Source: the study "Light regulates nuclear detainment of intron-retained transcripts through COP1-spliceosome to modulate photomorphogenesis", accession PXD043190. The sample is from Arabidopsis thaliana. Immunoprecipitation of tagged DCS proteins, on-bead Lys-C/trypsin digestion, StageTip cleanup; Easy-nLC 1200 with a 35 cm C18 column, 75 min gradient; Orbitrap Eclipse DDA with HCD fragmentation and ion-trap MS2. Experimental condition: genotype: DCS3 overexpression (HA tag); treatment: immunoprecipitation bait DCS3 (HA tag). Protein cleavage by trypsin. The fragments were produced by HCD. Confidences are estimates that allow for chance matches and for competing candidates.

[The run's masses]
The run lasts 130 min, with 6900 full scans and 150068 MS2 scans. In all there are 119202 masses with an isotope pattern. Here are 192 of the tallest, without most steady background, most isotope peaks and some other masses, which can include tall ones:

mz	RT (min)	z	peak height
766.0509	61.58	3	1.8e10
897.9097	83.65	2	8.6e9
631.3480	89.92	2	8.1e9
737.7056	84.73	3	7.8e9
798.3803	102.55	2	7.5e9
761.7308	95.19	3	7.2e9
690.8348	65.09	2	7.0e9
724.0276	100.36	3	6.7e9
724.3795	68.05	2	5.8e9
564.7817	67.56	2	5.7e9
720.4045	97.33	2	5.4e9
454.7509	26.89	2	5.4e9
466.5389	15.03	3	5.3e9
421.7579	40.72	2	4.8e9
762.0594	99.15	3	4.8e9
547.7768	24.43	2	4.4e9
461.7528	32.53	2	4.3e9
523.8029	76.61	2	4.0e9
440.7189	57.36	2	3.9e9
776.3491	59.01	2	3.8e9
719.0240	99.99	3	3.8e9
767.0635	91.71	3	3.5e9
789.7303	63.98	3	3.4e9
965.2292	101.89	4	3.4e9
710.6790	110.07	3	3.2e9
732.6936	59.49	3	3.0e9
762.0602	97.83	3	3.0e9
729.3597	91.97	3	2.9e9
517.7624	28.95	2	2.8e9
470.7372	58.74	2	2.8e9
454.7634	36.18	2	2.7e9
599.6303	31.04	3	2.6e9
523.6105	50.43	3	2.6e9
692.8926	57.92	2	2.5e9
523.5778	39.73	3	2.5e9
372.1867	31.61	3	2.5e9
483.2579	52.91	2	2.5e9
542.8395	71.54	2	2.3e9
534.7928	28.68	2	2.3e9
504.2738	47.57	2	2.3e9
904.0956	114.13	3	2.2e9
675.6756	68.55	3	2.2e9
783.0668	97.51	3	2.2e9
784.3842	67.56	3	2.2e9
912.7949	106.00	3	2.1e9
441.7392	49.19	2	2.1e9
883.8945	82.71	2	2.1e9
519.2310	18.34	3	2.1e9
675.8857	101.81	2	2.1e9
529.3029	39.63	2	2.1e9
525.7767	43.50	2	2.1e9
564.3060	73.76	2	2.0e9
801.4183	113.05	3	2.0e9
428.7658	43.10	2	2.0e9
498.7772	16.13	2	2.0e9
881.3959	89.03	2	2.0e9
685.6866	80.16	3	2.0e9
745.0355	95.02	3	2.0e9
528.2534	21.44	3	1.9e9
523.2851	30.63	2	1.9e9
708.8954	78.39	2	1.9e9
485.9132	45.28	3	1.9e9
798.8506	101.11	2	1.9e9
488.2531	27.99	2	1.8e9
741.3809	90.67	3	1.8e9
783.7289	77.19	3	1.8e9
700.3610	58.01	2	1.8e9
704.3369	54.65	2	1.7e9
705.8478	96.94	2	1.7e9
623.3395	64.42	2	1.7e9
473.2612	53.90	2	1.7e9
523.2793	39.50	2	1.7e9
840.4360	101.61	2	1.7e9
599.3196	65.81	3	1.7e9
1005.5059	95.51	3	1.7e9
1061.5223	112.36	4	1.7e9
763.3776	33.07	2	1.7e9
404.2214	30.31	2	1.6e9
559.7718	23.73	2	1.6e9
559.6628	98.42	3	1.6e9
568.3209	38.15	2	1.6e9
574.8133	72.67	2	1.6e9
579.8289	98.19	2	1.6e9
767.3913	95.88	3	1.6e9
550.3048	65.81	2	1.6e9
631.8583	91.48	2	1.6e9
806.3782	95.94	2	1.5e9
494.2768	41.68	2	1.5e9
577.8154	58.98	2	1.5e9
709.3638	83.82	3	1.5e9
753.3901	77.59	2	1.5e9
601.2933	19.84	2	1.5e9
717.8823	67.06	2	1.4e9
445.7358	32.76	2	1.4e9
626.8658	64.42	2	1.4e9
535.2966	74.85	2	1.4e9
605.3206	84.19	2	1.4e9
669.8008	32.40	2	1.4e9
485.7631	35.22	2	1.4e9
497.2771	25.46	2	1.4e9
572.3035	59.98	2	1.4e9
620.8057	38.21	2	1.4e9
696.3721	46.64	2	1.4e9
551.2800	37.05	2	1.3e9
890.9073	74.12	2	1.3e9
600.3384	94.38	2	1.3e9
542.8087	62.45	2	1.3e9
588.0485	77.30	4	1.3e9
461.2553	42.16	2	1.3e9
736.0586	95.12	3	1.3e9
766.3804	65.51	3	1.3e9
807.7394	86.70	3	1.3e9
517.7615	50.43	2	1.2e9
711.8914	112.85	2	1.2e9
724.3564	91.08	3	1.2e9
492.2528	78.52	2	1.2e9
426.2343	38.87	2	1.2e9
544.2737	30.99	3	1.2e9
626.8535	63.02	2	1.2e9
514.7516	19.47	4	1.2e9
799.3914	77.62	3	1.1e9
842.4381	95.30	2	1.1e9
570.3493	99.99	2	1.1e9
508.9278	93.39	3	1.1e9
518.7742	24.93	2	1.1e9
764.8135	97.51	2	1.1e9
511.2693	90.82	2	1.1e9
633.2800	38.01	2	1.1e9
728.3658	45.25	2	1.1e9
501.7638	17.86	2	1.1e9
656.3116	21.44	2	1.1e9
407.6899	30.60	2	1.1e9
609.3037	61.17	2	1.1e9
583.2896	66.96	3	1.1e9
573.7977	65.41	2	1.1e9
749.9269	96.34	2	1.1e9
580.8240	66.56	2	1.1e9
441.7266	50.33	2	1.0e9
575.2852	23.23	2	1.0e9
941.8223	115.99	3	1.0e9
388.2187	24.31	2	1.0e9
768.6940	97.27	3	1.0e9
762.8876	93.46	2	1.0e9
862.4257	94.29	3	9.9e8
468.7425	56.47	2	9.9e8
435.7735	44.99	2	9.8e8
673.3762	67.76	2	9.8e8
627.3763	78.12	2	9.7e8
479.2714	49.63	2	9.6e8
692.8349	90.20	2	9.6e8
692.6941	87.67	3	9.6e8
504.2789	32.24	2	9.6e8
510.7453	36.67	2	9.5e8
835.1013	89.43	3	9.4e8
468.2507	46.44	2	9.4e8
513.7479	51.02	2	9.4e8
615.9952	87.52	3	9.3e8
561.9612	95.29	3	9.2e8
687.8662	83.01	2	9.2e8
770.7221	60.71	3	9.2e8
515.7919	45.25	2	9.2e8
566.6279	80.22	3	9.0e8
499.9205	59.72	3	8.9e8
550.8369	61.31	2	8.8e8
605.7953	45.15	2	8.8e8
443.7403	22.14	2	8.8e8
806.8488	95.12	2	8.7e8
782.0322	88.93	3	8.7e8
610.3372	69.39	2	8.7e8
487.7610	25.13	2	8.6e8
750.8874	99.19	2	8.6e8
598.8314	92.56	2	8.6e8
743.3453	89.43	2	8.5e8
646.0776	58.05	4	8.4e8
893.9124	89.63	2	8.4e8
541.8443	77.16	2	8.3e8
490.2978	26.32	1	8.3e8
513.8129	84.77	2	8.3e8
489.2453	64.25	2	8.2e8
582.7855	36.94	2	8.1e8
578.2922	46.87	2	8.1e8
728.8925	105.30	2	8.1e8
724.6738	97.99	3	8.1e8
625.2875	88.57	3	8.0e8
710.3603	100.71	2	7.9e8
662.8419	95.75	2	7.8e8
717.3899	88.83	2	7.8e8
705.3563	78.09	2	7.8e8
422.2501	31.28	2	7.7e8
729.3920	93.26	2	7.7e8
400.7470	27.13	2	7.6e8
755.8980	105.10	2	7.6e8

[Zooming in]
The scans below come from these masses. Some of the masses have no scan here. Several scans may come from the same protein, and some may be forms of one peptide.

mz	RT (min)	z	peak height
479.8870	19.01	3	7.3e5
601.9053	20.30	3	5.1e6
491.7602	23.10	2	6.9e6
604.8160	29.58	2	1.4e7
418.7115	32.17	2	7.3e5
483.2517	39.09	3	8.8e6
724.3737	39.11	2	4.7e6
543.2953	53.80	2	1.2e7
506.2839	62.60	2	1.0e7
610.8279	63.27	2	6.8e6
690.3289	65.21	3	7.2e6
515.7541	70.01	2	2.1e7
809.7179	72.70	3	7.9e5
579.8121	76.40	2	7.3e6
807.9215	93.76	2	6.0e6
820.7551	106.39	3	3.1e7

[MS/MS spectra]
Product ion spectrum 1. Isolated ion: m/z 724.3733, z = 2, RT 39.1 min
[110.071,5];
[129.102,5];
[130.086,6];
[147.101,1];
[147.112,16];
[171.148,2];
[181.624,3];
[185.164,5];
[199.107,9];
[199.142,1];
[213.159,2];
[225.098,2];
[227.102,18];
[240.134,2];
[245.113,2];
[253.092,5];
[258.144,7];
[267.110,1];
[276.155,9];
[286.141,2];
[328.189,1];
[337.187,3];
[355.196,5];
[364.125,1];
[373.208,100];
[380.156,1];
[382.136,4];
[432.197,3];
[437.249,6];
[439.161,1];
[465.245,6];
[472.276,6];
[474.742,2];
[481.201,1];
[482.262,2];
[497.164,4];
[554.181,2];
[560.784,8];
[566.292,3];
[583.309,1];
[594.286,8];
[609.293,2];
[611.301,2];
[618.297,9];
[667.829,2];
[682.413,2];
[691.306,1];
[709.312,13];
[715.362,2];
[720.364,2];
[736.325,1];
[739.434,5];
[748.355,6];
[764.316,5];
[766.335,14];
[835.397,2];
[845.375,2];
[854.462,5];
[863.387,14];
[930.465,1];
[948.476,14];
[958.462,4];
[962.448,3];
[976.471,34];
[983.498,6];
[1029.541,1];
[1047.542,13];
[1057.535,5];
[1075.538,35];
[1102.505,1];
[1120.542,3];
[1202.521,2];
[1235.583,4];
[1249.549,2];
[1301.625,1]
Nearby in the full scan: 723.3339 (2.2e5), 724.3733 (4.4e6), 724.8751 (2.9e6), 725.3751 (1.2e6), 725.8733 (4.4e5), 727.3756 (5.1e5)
Interpreted peaks: {"147.112": "y1", "276.155": "y2", "373.208": "y3", "472.276": "y4", "682.413": "y6", "739.434": "y7", "854.462": "y8", "983.498": "y9", "560.784": "y10++", "1235.583": "y11", "618.297": "y11++", "667.829": "y12++", "213.159": "b2", "328.189": "b3", "465.245": "b4", "594.286": "b5", "709.312": "b6", "766.335": "b7", "863.387": "b8", "432.197": "b8++", "976.471": "b9", "1075.538": "b10", "1301.625": "b12", "129.102": "y1-H2O", "130.086": "y1-NH3", "258.144": "y2-H2O", "355.196": "y3-H2O", "609.293": "y11-H2O++", "691.306": "b6-H2O", "845.375": "b8-H2O", "958.462": "b9-H2O", "1057.535": "b10-H2O", "185.164": "a2", "437.249": "a4", "566.292": "a5", "835.397": "a8", "948.476": "a9", "1047.542": "a10", "715.362": "precursor-H2O++", "199.107": "internal PE-CO", "225.098": "internal DH-CO", "227.102": "internal PE", "253.092": "internal DH", "267.110": "internal HE", "364.125": "internal DHE-H2O", "382.136": "internal DHE", "481.201": "internal VDHE", "497.164": "internal DHED", "110.071": "imm. H"}
Candidate sequences:
#1 LVDHEDGPLVPEK (0.99)
From: Probable methyltransferase PMT2 (At1g26850, B9DFI7)

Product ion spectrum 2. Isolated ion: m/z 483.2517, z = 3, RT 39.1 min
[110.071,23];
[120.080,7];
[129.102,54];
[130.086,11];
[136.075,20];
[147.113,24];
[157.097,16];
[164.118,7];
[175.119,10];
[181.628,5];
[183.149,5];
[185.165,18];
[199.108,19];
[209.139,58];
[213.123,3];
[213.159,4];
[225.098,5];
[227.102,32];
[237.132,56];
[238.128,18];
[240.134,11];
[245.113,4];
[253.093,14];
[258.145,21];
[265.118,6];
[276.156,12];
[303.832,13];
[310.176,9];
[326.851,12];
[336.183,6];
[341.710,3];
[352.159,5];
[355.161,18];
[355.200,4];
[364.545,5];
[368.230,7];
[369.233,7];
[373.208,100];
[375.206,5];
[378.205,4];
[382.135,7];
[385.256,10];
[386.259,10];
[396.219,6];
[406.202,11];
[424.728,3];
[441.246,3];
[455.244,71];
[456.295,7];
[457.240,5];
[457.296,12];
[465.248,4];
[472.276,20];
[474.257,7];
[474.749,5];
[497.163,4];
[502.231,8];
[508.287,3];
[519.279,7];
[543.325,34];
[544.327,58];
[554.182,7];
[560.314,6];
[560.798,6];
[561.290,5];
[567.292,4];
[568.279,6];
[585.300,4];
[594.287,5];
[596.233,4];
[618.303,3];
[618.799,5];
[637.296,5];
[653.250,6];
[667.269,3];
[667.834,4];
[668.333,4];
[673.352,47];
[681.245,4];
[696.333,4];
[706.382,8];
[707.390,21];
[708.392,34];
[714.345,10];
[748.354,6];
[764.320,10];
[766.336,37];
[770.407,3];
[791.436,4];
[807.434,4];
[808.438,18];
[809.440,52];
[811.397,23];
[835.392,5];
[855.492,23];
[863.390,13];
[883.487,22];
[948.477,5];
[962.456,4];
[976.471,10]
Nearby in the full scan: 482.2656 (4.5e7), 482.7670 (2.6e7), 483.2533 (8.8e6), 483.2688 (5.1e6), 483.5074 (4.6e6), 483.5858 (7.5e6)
Same neutral mass as scan 1, at another charge and at about the same time. Recurring here: that scan's b8, b9, y1, y2, y3, y4, y11++ and y12++.
Interpreted peaks: {"147.113": "y1", "276.156": "y2", "373.208": "y3", "472.276": "y4", "341.710": "y6++", "618.303": "y11++", "667.834": "y12++", "213.159": "b2", "465.248": "b4", "594.287": "b5", "355.161": "b6++", "766.336": "b7", "863.390": "b8", "976.471": "b9", "129.102": "y1-H2O", "130.086": "y1-NH3", "258.145": "y2-H2O", "355.200": "y3-H2O", "310.176": "b3-H2O", "185.165": "a2", "835.392": "a8", "948.477": "a9", "352.159": "internal VDH", "382.135": "internal DHE", "497.163": "internal DHED", "110.071": "imm. H", "618.799": "y11++ iso1", "668.333": "y12++ iso1"}
Candidate sequences:
#1 LVDHEDGPLVPEK (0.99)
From: Probable methyltransferase PMT2 (At1g26850, B9DFI7)

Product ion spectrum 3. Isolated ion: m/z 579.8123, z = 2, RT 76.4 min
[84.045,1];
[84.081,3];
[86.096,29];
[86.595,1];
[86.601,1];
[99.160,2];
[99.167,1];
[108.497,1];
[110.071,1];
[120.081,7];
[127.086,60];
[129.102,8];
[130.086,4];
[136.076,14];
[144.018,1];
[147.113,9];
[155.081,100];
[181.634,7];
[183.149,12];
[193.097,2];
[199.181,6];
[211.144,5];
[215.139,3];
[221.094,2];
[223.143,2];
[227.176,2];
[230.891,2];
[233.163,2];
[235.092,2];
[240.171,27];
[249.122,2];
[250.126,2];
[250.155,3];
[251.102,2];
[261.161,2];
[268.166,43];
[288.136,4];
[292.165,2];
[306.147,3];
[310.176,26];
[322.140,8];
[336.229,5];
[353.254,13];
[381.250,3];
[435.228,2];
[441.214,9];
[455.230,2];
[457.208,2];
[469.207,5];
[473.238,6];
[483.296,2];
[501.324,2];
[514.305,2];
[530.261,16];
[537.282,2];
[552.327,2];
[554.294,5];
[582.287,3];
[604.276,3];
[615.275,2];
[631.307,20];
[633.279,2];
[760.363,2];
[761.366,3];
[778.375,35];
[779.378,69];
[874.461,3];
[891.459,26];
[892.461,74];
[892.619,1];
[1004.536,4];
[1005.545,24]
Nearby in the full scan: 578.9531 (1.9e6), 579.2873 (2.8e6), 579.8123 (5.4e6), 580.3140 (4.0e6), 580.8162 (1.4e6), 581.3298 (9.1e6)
Interpreted peaks: {"147.113": "y1", "310.176": "y2", "473.238": "y3", "530.261": "y4", "631.307": "y5", "778.375": "y6", "891.459": "y7", "1004.536": "y8", "155.081": "b2", "268.166": "b3", "381.250": "b4", "129.102": "y1-H2O", "130.086": "y1-NH3", "292.165": "y2-H2O", "455.230": "y3-H2O", "760.363": "y6-H2O", "250.155": "b3-H2O", "127.086": "a2", "240.171": "a3", "353.254": "a4", "183.149": "internal PI-CO", "193.097": "internal GY-CO", "199.181": "internal II-CO", "211.144": "internal PI", "221.094": "internal GY", "227.176": "internal II", "233.163": "internal IF-CO", "249.122": "internal FT", "261.161": "internal IF", "288.136": "internal FTG-H2O", "306.147": "internal FTG", "322.140": "internal TGY", "469.207": "internal FTGY", "84.081": "imm. K-NH3", "86.096": "imm. L/I", "120.081": "imm. F", "136.076": "imm. Y"}
Candidate sequences:
#1 GPIIFTGYYK (0.99)
From: Long chain acyl-CoA synthetase 6, peroxisomal (LACS6, Q8LPS1)

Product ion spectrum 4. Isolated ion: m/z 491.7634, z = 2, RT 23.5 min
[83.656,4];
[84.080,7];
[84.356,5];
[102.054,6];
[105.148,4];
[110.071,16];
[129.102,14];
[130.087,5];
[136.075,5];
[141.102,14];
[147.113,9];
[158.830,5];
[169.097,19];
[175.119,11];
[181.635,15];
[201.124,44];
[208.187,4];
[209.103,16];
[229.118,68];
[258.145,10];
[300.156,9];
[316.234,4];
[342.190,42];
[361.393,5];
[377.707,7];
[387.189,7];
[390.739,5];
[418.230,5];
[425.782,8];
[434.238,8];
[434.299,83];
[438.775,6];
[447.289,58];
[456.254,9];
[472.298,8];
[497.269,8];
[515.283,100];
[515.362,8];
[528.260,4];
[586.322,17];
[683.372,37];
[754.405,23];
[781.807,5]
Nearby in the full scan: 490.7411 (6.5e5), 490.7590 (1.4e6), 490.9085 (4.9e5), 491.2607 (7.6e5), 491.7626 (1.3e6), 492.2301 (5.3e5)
Interpreted peaks: {"147.113": "y1", "418.230": "y4", "515.283": "y5", "258.145": "y5++", "586.322": "y6", "683.372": "y7", "342.190": "y7++", "754.405": "y8", "377.707": "y8++", "229.118": "b2", "300.156": "b3", "129.102": "y1-H2O", "130.087": "y1-NH3", "497.269": "y5-H2O", "201.124": "a2", "141.102": "internal AP-CO", "169.097": "internal AP", "84.080": "imm. K-NH3", "102.054": "imm. E"}
Candidate sequences:
#1 VEAPAPPSSK (0.99)
From: Mitochondrial import receptor subunit TOM20-3 (TOM20-3, P82874)

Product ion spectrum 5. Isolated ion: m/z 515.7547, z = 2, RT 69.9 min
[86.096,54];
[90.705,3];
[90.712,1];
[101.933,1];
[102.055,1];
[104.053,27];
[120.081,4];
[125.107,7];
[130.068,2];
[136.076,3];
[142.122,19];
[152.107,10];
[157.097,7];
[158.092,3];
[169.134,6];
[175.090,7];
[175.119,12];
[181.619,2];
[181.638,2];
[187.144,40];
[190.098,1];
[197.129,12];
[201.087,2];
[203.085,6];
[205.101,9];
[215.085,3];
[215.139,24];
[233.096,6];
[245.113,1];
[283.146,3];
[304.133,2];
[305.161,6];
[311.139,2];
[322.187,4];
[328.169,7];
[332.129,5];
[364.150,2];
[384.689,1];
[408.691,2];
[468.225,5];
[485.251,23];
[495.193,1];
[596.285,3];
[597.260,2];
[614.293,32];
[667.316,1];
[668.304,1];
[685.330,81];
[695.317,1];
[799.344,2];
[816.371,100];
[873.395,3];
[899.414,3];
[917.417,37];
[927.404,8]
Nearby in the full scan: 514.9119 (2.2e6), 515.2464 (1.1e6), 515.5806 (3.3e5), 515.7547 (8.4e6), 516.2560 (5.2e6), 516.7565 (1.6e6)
Interpreted peaks: {"175.119": "y1", "322.187": "y2", "685.330": "y5", "816.371": "y6", "408.691": "y6++", "215.139": "b2", "158.092": "y1-NH3", "305.161": "y2-NH3", "667.316": "y5-H2O", "668.304": "y5-NH3", "799.344": "y6-NH3", "197.129": "b2-H2O", "328.169": "b3-H2O", "187.144": "a2", "205.101": "internal MT-CO", "215.085": "internal MT-H2O", "233.096": "internal MT", "364.150": "internal TFD", "495.193": "internal MTFD", "86.096": "imm. L/I", "104.053": "imm. M", "120.081": "imm. F"}
Candidate sequences:
#1 TLMTFDFR (0.65)
From: tRNA (mnm(5)s(2)U34)-methyltransferase, chloroplastic (At1g16445, Q8GUP2), if the peptide is right

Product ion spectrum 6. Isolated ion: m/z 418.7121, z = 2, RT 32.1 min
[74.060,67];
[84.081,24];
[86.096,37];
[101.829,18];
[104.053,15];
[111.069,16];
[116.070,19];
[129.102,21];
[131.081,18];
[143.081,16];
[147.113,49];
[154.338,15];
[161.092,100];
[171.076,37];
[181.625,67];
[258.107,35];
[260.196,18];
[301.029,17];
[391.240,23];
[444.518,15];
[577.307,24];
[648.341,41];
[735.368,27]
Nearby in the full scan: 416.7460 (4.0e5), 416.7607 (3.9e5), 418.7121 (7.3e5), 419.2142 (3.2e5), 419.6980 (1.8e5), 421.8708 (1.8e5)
Interpreted peaks: {"147.113": "y1", "260.196": "y2", "391.240": "y3", "577.307": "y5", "648.341": "y6", "735.368": "y7", "129.102": "y1-H2O", "171.076": "b2-H2O", "74.060": "a1", "161.092": "a2", "143.081": "internal AA", "258.107": "internal AAD", "84.081": "imm. K-NH3", "86.096": "imm. L/I", "104.053": "imm. M"}
Candidate sequences:
#1 TSAADMLK (0.95)
From: Scarecrow-like protein 14 (SCL14, Q9XE58)

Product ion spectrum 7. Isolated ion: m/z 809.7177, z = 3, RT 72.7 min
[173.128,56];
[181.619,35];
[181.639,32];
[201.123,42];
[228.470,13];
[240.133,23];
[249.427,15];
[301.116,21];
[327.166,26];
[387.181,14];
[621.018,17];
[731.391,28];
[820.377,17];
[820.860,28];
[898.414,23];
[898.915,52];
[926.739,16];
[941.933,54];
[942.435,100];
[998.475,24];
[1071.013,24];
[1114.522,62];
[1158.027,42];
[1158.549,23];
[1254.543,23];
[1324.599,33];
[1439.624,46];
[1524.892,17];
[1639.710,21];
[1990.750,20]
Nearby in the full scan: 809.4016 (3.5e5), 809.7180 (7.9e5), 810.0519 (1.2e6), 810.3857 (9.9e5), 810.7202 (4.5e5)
Interpreted peaks: {"731.391": "y5", "1324.599": "y10", "1439.624": "y11", "1639.710": "y13", "820.377": "y13++", "898.414": "y15++", "941.933": "y16++", "998.475": "y17++", "201.123": "b2", "327.166": "b4-H2O", "173.128": "a2", "942.435": "y16++ iso1"}
Candidate sequences:
#1 ISSGSISGVTVDAYEDDNRQWK (0.90)
From: Probable methyltransferase PMT2 (At1g26850, B9DFI7)

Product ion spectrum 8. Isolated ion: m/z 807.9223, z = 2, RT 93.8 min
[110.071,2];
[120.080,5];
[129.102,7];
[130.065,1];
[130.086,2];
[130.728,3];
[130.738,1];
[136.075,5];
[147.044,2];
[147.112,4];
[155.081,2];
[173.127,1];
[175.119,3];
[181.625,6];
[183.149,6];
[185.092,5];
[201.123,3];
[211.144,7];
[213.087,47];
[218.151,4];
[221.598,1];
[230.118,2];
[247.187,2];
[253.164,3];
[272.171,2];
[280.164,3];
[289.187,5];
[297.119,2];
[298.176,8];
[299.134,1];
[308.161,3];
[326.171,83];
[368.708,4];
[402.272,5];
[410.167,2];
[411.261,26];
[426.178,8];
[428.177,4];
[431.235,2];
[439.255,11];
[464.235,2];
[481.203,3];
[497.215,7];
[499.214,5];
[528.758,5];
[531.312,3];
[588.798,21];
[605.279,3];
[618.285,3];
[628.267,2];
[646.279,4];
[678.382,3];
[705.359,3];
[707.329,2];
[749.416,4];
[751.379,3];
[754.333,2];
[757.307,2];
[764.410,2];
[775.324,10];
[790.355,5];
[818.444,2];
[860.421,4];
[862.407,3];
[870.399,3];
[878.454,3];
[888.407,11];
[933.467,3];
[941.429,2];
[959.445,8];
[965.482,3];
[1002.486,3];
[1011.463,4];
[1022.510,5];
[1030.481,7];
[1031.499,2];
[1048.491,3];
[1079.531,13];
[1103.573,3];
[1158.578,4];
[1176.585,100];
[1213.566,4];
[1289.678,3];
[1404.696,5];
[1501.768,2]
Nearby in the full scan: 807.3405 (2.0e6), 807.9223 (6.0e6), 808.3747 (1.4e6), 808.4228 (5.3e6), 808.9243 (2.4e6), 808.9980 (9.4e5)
Interpreted peaks: {"147.112": "y1", "218.151": "y2", "289.187": "y3", "402.272": "y4", "531.312": "y5", "678.382": "y6", "749.416": "y7", "878.454": "y8", "965.482": "y9", "1022.510": "y10", "1079.531": "y11", "1176.585": "y12", "588.798": "y12++", "1289.678": "y13", "1404.696": "y14", "1501.768": "y15", "751.379": "y15++", "211.144": "b2", "326.171": "b3", "439.255": "b4", "1213.566": "b12", "129.102": "y1-H2O", "130.086": "y1-NH3", "201.123": "y2-NH3", "1158.578": "y12-H2O", "308.161": "b3-H2O", "183.149": "a2", "298.176": "a3", "411.261": "a4", "155.081": "internal PG", "185.092": "internal PD-CO", "213.087": "internal PD", "299.134": "internal PGGS", "428.177": "internal PGGSE", "499.214": "internal PGGSEA", "120.080": "imm. F"}
Candidate sequences:
#1 IPDIPGGSEAFELAAK (0.99)
From: BTB/POZ domain-containing protein SR1IP1 (SR1IP1, Q66GP0)

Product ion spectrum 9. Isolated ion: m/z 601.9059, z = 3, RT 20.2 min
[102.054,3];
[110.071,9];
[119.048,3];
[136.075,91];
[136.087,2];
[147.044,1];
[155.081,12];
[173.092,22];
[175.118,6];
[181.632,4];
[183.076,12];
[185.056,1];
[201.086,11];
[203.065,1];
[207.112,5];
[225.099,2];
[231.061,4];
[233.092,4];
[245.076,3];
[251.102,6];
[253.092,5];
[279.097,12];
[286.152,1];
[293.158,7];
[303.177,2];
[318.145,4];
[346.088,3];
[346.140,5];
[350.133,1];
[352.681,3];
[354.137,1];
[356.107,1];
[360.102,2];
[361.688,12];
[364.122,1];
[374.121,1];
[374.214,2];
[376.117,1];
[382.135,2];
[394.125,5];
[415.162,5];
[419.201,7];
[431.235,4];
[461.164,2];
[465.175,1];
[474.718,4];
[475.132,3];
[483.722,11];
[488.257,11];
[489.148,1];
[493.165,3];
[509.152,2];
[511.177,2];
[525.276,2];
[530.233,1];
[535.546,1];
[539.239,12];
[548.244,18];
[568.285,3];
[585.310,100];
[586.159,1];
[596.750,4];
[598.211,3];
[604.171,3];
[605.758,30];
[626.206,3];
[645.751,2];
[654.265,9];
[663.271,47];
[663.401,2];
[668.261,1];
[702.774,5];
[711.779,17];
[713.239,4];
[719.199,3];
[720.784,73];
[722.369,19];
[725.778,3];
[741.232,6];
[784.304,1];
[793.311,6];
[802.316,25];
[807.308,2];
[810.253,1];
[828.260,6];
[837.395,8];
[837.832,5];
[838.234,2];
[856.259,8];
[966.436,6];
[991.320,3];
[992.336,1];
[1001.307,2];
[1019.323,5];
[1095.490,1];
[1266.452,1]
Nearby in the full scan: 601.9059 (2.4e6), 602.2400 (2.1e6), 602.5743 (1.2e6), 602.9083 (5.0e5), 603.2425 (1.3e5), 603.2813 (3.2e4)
Interpreted peaks: {"175.118": "y1", "303.177": "y2", "374.214": "y3", "431.235": "y4", "488.257": "y5", "585.310": "y6", "293.158": "y6++", "722.369": "y7", "361.688": "y7++", "837.395": "y8", "419.201": "y8++", "966.436": "y9", "483.722": "y9++", "1095.490": "y10", "548.244": "y10++", "605.758": "y11++", "663.271": "y12++", "720.784": "y13++", "802.316": "y14++", "837.832": "y15++", "201.086": "b2", "286.152": "y2-NH3", "568.285": "y6-NH3", "474.718": "y9-H2O++", "539.239": "y10-H2O++", "596.750": "y11-H2O++", "654.265": "y12-H2O++", "711.779": "y13-H2O++", "793.311": "y14-H2O++", "183.076": "b2-H2O", "346.140": "b3-H2O", "461.164": "b4-H2O", "102.054": "a1", "173.092": "a2", "155.081": "internal PG", "203.065": "internal DD-CO", "225.099": "internal DH-CO", "231.061": "internal DD", "245.076": "internal DE", "251.102": "internal YD-CO", "253.092": "internal DH", "279.097": "internal YD", "346.088": "internal DDD", "350.133": "internal AYD", "356.107": "internal DEE-H2O", "360.102": "internal DDE", "364.122": "internal EDH-H2O", "374.121": "internal DEE", "382.135": "internal EDH", "394.125": "internal YDD", "475.132": "internal DDDE", "489.148": "internal DDEE", "509.152": "internal YDDD", "511.177": "internal EEDH", "110.071": "imm. H", "136.075": "imm. Y"}
Candidate sequences:
#1 EAYDDDEEDHPGGAQR (0.99)
From: Chaperone protein dnaJ 2 (ATJ2, P42825)

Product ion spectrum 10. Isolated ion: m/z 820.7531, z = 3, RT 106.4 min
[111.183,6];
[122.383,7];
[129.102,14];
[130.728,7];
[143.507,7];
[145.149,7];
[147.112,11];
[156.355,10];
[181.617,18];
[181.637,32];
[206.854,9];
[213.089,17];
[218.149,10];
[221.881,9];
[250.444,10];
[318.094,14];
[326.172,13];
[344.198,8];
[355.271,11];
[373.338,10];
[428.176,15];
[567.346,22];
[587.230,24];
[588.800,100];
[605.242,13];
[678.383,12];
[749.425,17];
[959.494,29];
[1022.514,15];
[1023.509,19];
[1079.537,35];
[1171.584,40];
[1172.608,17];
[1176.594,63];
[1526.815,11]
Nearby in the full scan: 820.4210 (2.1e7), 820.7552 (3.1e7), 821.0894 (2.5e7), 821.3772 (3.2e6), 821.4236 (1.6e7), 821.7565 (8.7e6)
Against scan 8, the neutral mass is about 845.41 Da heavier. Recurring here: that scan's y1, y2, y6, y7, y10, y11, y12 and y12++. Shifted by that mass: scan 8's b3 to 1171.584 (b11 here).
Interpreted peaks: {"147.112": "y1", "218.149": "y2", "678.383": "y6", "749.425": "y7", "1022.514": "y10", "1079.537": "y11", "1176.594": "y12", "588.800": "y12++", "318.094": "b3", "605.242": "b6", "959.494": "b9", "1171.584": "b11", "129.102": "y1-H2O", "587.230": "b6-H2O", "213.089": "internal PD", "326.172": "internal IPD", "355.271": "internal IKI", "428.176": "internal PGGSE", "1023.509": "y10 iso1"}
Candidate sequences:
#1 DSDSTVIKIPDIPGGSEAFELAAK (0.90)
From: BTB/POZ domain-containing protein SR1IP1 (SR1IP1, Q66GP0)

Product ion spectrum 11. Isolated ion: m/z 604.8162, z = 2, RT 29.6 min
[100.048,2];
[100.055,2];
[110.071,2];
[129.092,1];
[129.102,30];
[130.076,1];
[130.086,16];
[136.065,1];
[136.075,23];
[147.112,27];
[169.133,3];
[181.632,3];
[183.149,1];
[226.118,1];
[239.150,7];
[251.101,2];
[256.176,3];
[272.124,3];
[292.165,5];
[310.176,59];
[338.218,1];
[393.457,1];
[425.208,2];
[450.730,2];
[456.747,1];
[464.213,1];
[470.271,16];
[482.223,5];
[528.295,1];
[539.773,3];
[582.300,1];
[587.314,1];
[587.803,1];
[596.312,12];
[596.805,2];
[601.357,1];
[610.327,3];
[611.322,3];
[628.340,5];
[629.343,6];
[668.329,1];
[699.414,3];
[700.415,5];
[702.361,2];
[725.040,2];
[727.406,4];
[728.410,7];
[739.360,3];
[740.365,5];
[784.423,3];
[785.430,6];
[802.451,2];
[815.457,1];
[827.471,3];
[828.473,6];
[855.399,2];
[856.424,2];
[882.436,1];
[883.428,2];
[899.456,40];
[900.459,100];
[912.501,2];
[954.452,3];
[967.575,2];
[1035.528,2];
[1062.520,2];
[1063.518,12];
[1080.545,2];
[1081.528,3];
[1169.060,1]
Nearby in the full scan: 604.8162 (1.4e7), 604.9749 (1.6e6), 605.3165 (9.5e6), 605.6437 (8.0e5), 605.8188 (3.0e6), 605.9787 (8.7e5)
Interpreted peaks: {"147.112": "y1", "310.176": "y2", "482.223": "y4", "739.360": "y7", "256.176": "b2", "470.271": "b4", "628.340": "b6", "727.406": "b7", "784.423": "b8", "899.456": "b9", "1062.520": "b10", "129.102": "y1-H2O", "130.086": "y1-NH3", "292.165": "y2-H2O", "464.213": "y4-H2O", "239.150": "b2-NH3", "338.218": "b3-NH3", "610.327": "b6-H2O", "882.436": "b9-NH3", "699.414": "a7", "272.124": "internal VDG", "136.075": "imm. Y"}
Candidate sequences:
#1 VRVDGTVGDYK (0.99)
From: Long chain acyl-CoA synthetase 6, peroxisomal (LACS6, Q8LPS1)

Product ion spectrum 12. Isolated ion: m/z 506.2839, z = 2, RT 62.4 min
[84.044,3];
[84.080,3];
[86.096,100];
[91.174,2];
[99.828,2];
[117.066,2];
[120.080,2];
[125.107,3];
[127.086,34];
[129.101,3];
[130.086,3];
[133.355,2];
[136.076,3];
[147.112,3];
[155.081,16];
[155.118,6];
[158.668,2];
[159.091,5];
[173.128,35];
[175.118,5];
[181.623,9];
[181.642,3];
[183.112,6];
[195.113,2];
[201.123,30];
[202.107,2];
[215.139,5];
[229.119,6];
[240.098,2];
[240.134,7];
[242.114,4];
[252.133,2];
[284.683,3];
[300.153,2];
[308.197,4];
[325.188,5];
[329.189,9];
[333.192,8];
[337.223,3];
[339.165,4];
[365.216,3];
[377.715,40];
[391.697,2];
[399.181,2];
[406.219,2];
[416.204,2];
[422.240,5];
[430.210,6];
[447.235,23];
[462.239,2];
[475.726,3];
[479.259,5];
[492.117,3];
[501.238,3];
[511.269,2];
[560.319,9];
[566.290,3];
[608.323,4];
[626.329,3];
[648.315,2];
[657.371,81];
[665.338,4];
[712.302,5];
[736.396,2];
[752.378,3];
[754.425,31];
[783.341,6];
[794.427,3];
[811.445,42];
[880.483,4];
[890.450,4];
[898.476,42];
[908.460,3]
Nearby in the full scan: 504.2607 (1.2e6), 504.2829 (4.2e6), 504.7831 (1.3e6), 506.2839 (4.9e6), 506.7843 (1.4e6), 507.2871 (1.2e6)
Interpreted peaks: {"147.112": "y1", "333.192": "y2", "447.235": "y3", "560.319": "y4", "657.371": "y5", "329.189": "y5++", "754.425": "y6", "377.715": "y6++", "811.445": "y7", "898.476": "y8", "201.123": "b2", "129.101": "y1-H2O", "130.086": "y1-NH3", "430.210": "y3-NH3", "183.112": "b2-H2O", "240.134": "b3-H2O", "173.128": "a2", "127.086": "internal GP-CO", "155.081": "internal GP", "195.113": "internal PP", "242.114": "internal SGP", "252.133": "internal GPP", "308.197": "internal PPI", "325.188": "internal PIN", "339.165": "internal SGPP", "365.216": "internal GPPI", "422.240": "internal PPIN", "511.269": "internal PINW", "608.323": "internal PPINW", "84.080": "imm. K-NH3", "86.096": "imm. L/I", "159.091": "imm. W"}
Candidate sequences:
#1 LSGPPINWK (0.99)
From: Probable methyltransferase PMT2 (At1g26850, B9DFI7) (or a close relative)

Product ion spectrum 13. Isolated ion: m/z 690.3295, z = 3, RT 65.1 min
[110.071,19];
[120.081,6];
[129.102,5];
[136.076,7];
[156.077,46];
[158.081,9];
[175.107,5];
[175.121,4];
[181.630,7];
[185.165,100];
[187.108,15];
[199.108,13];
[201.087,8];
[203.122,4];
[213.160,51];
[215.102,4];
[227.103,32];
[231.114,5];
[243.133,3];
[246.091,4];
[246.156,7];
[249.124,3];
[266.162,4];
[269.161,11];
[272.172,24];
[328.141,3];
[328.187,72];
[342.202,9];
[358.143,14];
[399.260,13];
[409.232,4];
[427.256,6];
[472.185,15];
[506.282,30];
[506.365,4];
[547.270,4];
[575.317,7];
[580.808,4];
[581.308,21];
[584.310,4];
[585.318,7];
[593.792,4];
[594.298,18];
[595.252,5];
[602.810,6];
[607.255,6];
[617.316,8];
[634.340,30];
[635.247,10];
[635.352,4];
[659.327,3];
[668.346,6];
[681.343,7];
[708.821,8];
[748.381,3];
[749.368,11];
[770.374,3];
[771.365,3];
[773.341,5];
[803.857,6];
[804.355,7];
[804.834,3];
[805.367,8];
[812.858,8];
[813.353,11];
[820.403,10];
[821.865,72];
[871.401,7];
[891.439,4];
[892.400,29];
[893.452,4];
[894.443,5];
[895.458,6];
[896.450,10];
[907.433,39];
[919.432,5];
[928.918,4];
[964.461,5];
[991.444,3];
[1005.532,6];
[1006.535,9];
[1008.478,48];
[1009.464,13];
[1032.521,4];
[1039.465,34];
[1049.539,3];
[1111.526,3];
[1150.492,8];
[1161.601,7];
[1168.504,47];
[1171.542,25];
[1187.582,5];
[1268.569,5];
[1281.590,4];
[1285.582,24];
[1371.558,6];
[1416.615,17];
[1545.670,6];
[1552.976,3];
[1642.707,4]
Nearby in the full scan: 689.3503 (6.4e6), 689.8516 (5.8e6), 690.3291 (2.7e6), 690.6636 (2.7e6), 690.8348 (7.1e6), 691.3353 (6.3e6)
Interpreted peaks: {"175.121": "y1", "272.172": "y2", "409.232": "y3", "506.282": "y4", "634.340": "y5", "749.368": "y6", "820.403": "y7", "907.433": "y8", "1008.478": "y9", "1171.542": "y10", "1285.582": "y11", "1416.615": "y12", "708.821": "y12++", "1545.670": "y13", "773.341": "y13++", "1642.707": "y14", "821.865": "y14++", "871.401": "y15++", "928.918": "y16++", "213.160": "b2", "328.187": "b3", "427.256": "b4", "617.316": "y5-NH3", "991.444": "y9-NH3", "1268.569": "y11-NH3", "812.858": "y14-H2O++", "813.353": "y14-NH3++", "635.352": "b6-H2O", "185.165": "a2", "399.260": "a4", "187.108": "internal VD-CO", "199.108": "internal PE-CO", "215.102": "internal VD", "227.103": "internal PE", "246.091": "internal MN", "358.143": "internal PEM", "472.185": "internal PEMN", "635.247": "internal PEMNY", "110.071": "imm. H", "136.076": "imm. Y"}
Candidate sequences:
#1 LVDVPEMNYTSADQPHPR (0.99)
From: Long chain acyl-CoA synthetase 6, peroxisomal (LACS6, Q8LPS1)

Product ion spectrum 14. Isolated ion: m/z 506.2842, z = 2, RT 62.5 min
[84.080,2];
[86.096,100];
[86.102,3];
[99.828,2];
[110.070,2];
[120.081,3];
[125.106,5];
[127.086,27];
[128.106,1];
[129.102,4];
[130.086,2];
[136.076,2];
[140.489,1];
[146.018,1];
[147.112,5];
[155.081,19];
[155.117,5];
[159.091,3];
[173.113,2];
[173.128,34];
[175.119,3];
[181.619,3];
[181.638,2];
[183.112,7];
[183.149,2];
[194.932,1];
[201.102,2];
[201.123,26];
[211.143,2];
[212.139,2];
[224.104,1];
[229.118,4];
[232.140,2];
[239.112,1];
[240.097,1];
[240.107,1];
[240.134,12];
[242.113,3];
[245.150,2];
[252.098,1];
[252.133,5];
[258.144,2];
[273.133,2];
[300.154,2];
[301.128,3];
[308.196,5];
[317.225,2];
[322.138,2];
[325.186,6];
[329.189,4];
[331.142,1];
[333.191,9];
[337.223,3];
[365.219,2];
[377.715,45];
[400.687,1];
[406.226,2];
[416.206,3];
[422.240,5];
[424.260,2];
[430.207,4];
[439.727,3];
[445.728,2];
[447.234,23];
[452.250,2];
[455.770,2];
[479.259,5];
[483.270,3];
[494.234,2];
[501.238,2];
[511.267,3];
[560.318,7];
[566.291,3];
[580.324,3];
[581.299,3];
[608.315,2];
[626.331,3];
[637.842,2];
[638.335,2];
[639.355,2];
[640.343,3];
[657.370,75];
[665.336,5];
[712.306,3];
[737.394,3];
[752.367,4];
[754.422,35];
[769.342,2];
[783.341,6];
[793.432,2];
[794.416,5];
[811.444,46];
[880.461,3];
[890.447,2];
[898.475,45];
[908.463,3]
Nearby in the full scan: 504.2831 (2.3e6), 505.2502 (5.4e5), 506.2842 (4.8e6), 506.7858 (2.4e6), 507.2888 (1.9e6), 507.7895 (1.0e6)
Same precursor as scan 12 and at about the same time. The peaks in common include scan 12's y3, y4, y5, y5++, y6, y6++, y7 and y8.
Interpreted peaks: {"147.112": "y1", "333.191": "y2", "447.234": "y3", "560.318": "y4", "657.370": "y5", "329.189": "y5++", "754.422": "y6", "377.715": "y6++", "811.444": "y7", "406.226": "y7++", "898.475": "y8", "201.123": "b2", "258.144": "b3", "452.250": "b5", "129.102": "y1-H2O", "130.086": "y1-NH3", "430.207": "y3-NH3", "640.343": "y5-NH3", "737.394": "y6-NH3", "794.416": "y7-NH3", "880.461": "y8-H2O", "183.112": "b2-H2O", "240.134": "b3-H2O", "173.128": "a2", "127.086": "internal GP-CO", "155.081": "internal GP", "183.149": "internal PI-CO", "211.143": "internal PI", "224.104": "internal SGP-H2O", "242.113": "internal SGP", "252.133": "internal GPP", "273.133": "internal NW-CO", "301.128": "internal NW", "308.196": "internal PPI", "325.186": "internal PIN", "365.219": "internal GPPI", "422.240": "internal PPIN", "511.267": "internal PINW", "608.315": "internal PPINW", "84.080": "imm. K-NH3", "86.096": "imm. L/I", "159.091": "imm. W"}
Candidate sequences:
#1 LSGPPINWK (0.99)
From: Probable methyltransferase PMT2 (At1g26850, B9DFI7) (or a close relative)

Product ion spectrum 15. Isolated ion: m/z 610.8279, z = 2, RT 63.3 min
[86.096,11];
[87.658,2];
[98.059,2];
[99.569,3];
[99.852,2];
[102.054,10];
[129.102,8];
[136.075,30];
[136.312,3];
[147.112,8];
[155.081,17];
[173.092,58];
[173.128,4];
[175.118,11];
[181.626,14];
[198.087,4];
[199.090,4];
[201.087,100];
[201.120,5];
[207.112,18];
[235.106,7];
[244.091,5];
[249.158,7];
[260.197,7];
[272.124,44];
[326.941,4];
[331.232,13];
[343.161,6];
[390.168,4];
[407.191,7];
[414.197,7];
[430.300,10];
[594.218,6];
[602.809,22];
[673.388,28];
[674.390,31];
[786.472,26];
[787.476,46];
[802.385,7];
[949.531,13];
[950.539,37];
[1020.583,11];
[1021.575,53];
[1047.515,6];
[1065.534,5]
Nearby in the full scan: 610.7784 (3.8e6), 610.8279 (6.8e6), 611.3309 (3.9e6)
Interpreted peaks: {"147.112": "y1", "260.197": "y2", "331.232": "y3", "430.300": "y4", "673.388": "y6", "786.472": "y7", "949.531": "y8", "1020.583": "y9", "201.087": "b2", "272.124": "b3", "129.102": "y1-H2O", "173.092": "a2", "207.112": "internal AY-CO", "235.106": "internal AY", "244.091": "internal NE", "343.161": "internal NEV", "414.197": "internal NEVA", "86.096": "imm. L/I", "102.054": "imm. E", "136.075": "imm. Y"}
Candidate sequences:
#1 AEAYLNEVALK (0.99)
From: BTB/POZ domain-containing protein SR1IP1 (SR1IP1, Q66GP0)

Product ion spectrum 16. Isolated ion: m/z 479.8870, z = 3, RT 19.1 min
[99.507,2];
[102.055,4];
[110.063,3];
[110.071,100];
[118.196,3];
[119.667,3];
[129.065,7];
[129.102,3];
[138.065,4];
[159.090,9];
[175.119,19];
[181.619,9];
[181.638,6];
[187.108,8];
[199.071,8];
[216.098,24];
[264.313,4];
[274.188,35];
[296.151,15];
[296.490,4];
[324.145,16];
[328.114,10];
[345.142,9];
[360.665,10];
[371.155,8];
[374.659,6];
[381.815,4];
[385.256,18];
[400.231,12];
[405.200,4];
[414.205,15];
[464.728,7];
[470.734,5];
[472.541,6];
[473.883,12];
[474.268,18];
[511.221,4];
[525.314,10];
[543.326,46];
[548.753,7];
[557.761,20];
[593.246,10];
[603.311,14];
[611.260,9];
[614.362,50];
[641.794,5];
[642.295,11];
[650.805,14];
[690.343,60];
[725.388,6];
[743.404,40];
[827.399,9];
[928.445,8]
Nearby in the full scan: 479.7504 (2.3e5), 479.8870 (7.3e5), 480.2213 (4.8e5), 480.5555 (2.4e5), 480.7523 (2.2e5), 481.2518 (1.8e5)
Interpreted peaks: no assignments
Candidate sequences: unknown

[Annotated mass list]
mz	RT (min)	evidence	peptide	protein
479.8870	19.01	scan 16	unknown	-
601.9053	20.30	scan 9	EAYDDDEEDHPGGAQR	ATJ2
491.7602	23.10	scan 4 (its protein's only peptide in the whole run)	VEAPAPPSSK	TOM20-3 (rests on one peptide)
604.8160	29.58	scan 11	VRVDGTVGDYK	LACS6
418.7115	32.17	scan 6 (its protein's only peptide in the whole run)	TSAADMLK	SCL14 (rests on one peptide)
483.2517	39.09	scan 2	LVDHEDGPLVPEK	At1g26850
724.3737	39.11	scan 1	LVDHEDGPLVPEK	At1g26850
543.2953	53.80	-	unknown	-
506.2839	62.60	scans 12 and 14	LSGPPINWK	At1g26850 (or a close relative)
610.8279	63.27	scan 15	AEAYLNEVALK	SR1IP1
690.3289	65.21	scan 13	LVDVPEMNYTSADQPHPR	LACS6
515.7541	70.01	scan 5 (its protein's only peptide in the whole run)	TLMTFDFR (uncertain)	At1g16445, if the peptide is right (rests on one peptide)
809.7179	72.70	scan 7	ISSGSISGVTVDAYEDDNRQWK	At1g26850
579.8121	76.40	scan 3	GPIIFTGYYK	LACS6
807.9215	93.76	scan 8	IPDIPGGSEAFELAAK	SR1IP1
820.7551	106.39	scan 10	DSDSTVIKIPDIPGGSEAFELAAK	SR1IP1

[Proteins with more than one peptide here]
- Scans 1, 2, 7, 12 and 14: 3 peptides of Probable methyltransferase PMT2 (At1g26850, B9DFI7). These scans cover residues 307-315, 425-446 and 587-599 of its 616 residues. 1 of the peptides could also come from a close relative.
- Scans 3, 11 and 13: 3 peptides of Long chain acyl-CoA synthetase 6, peroxisomal (LACS6, Q8LPS1). These scans cover residues 107-117, 481-498 and 505-514 of its 701 residues.
- Scans 8, 10 and 15: 3 peptides of BTB/POZ domain-containing protein SR1IP1 (SR1IP1, Q66GP0). These scans cover residues 62-85 and 124-134 of its 604 residues.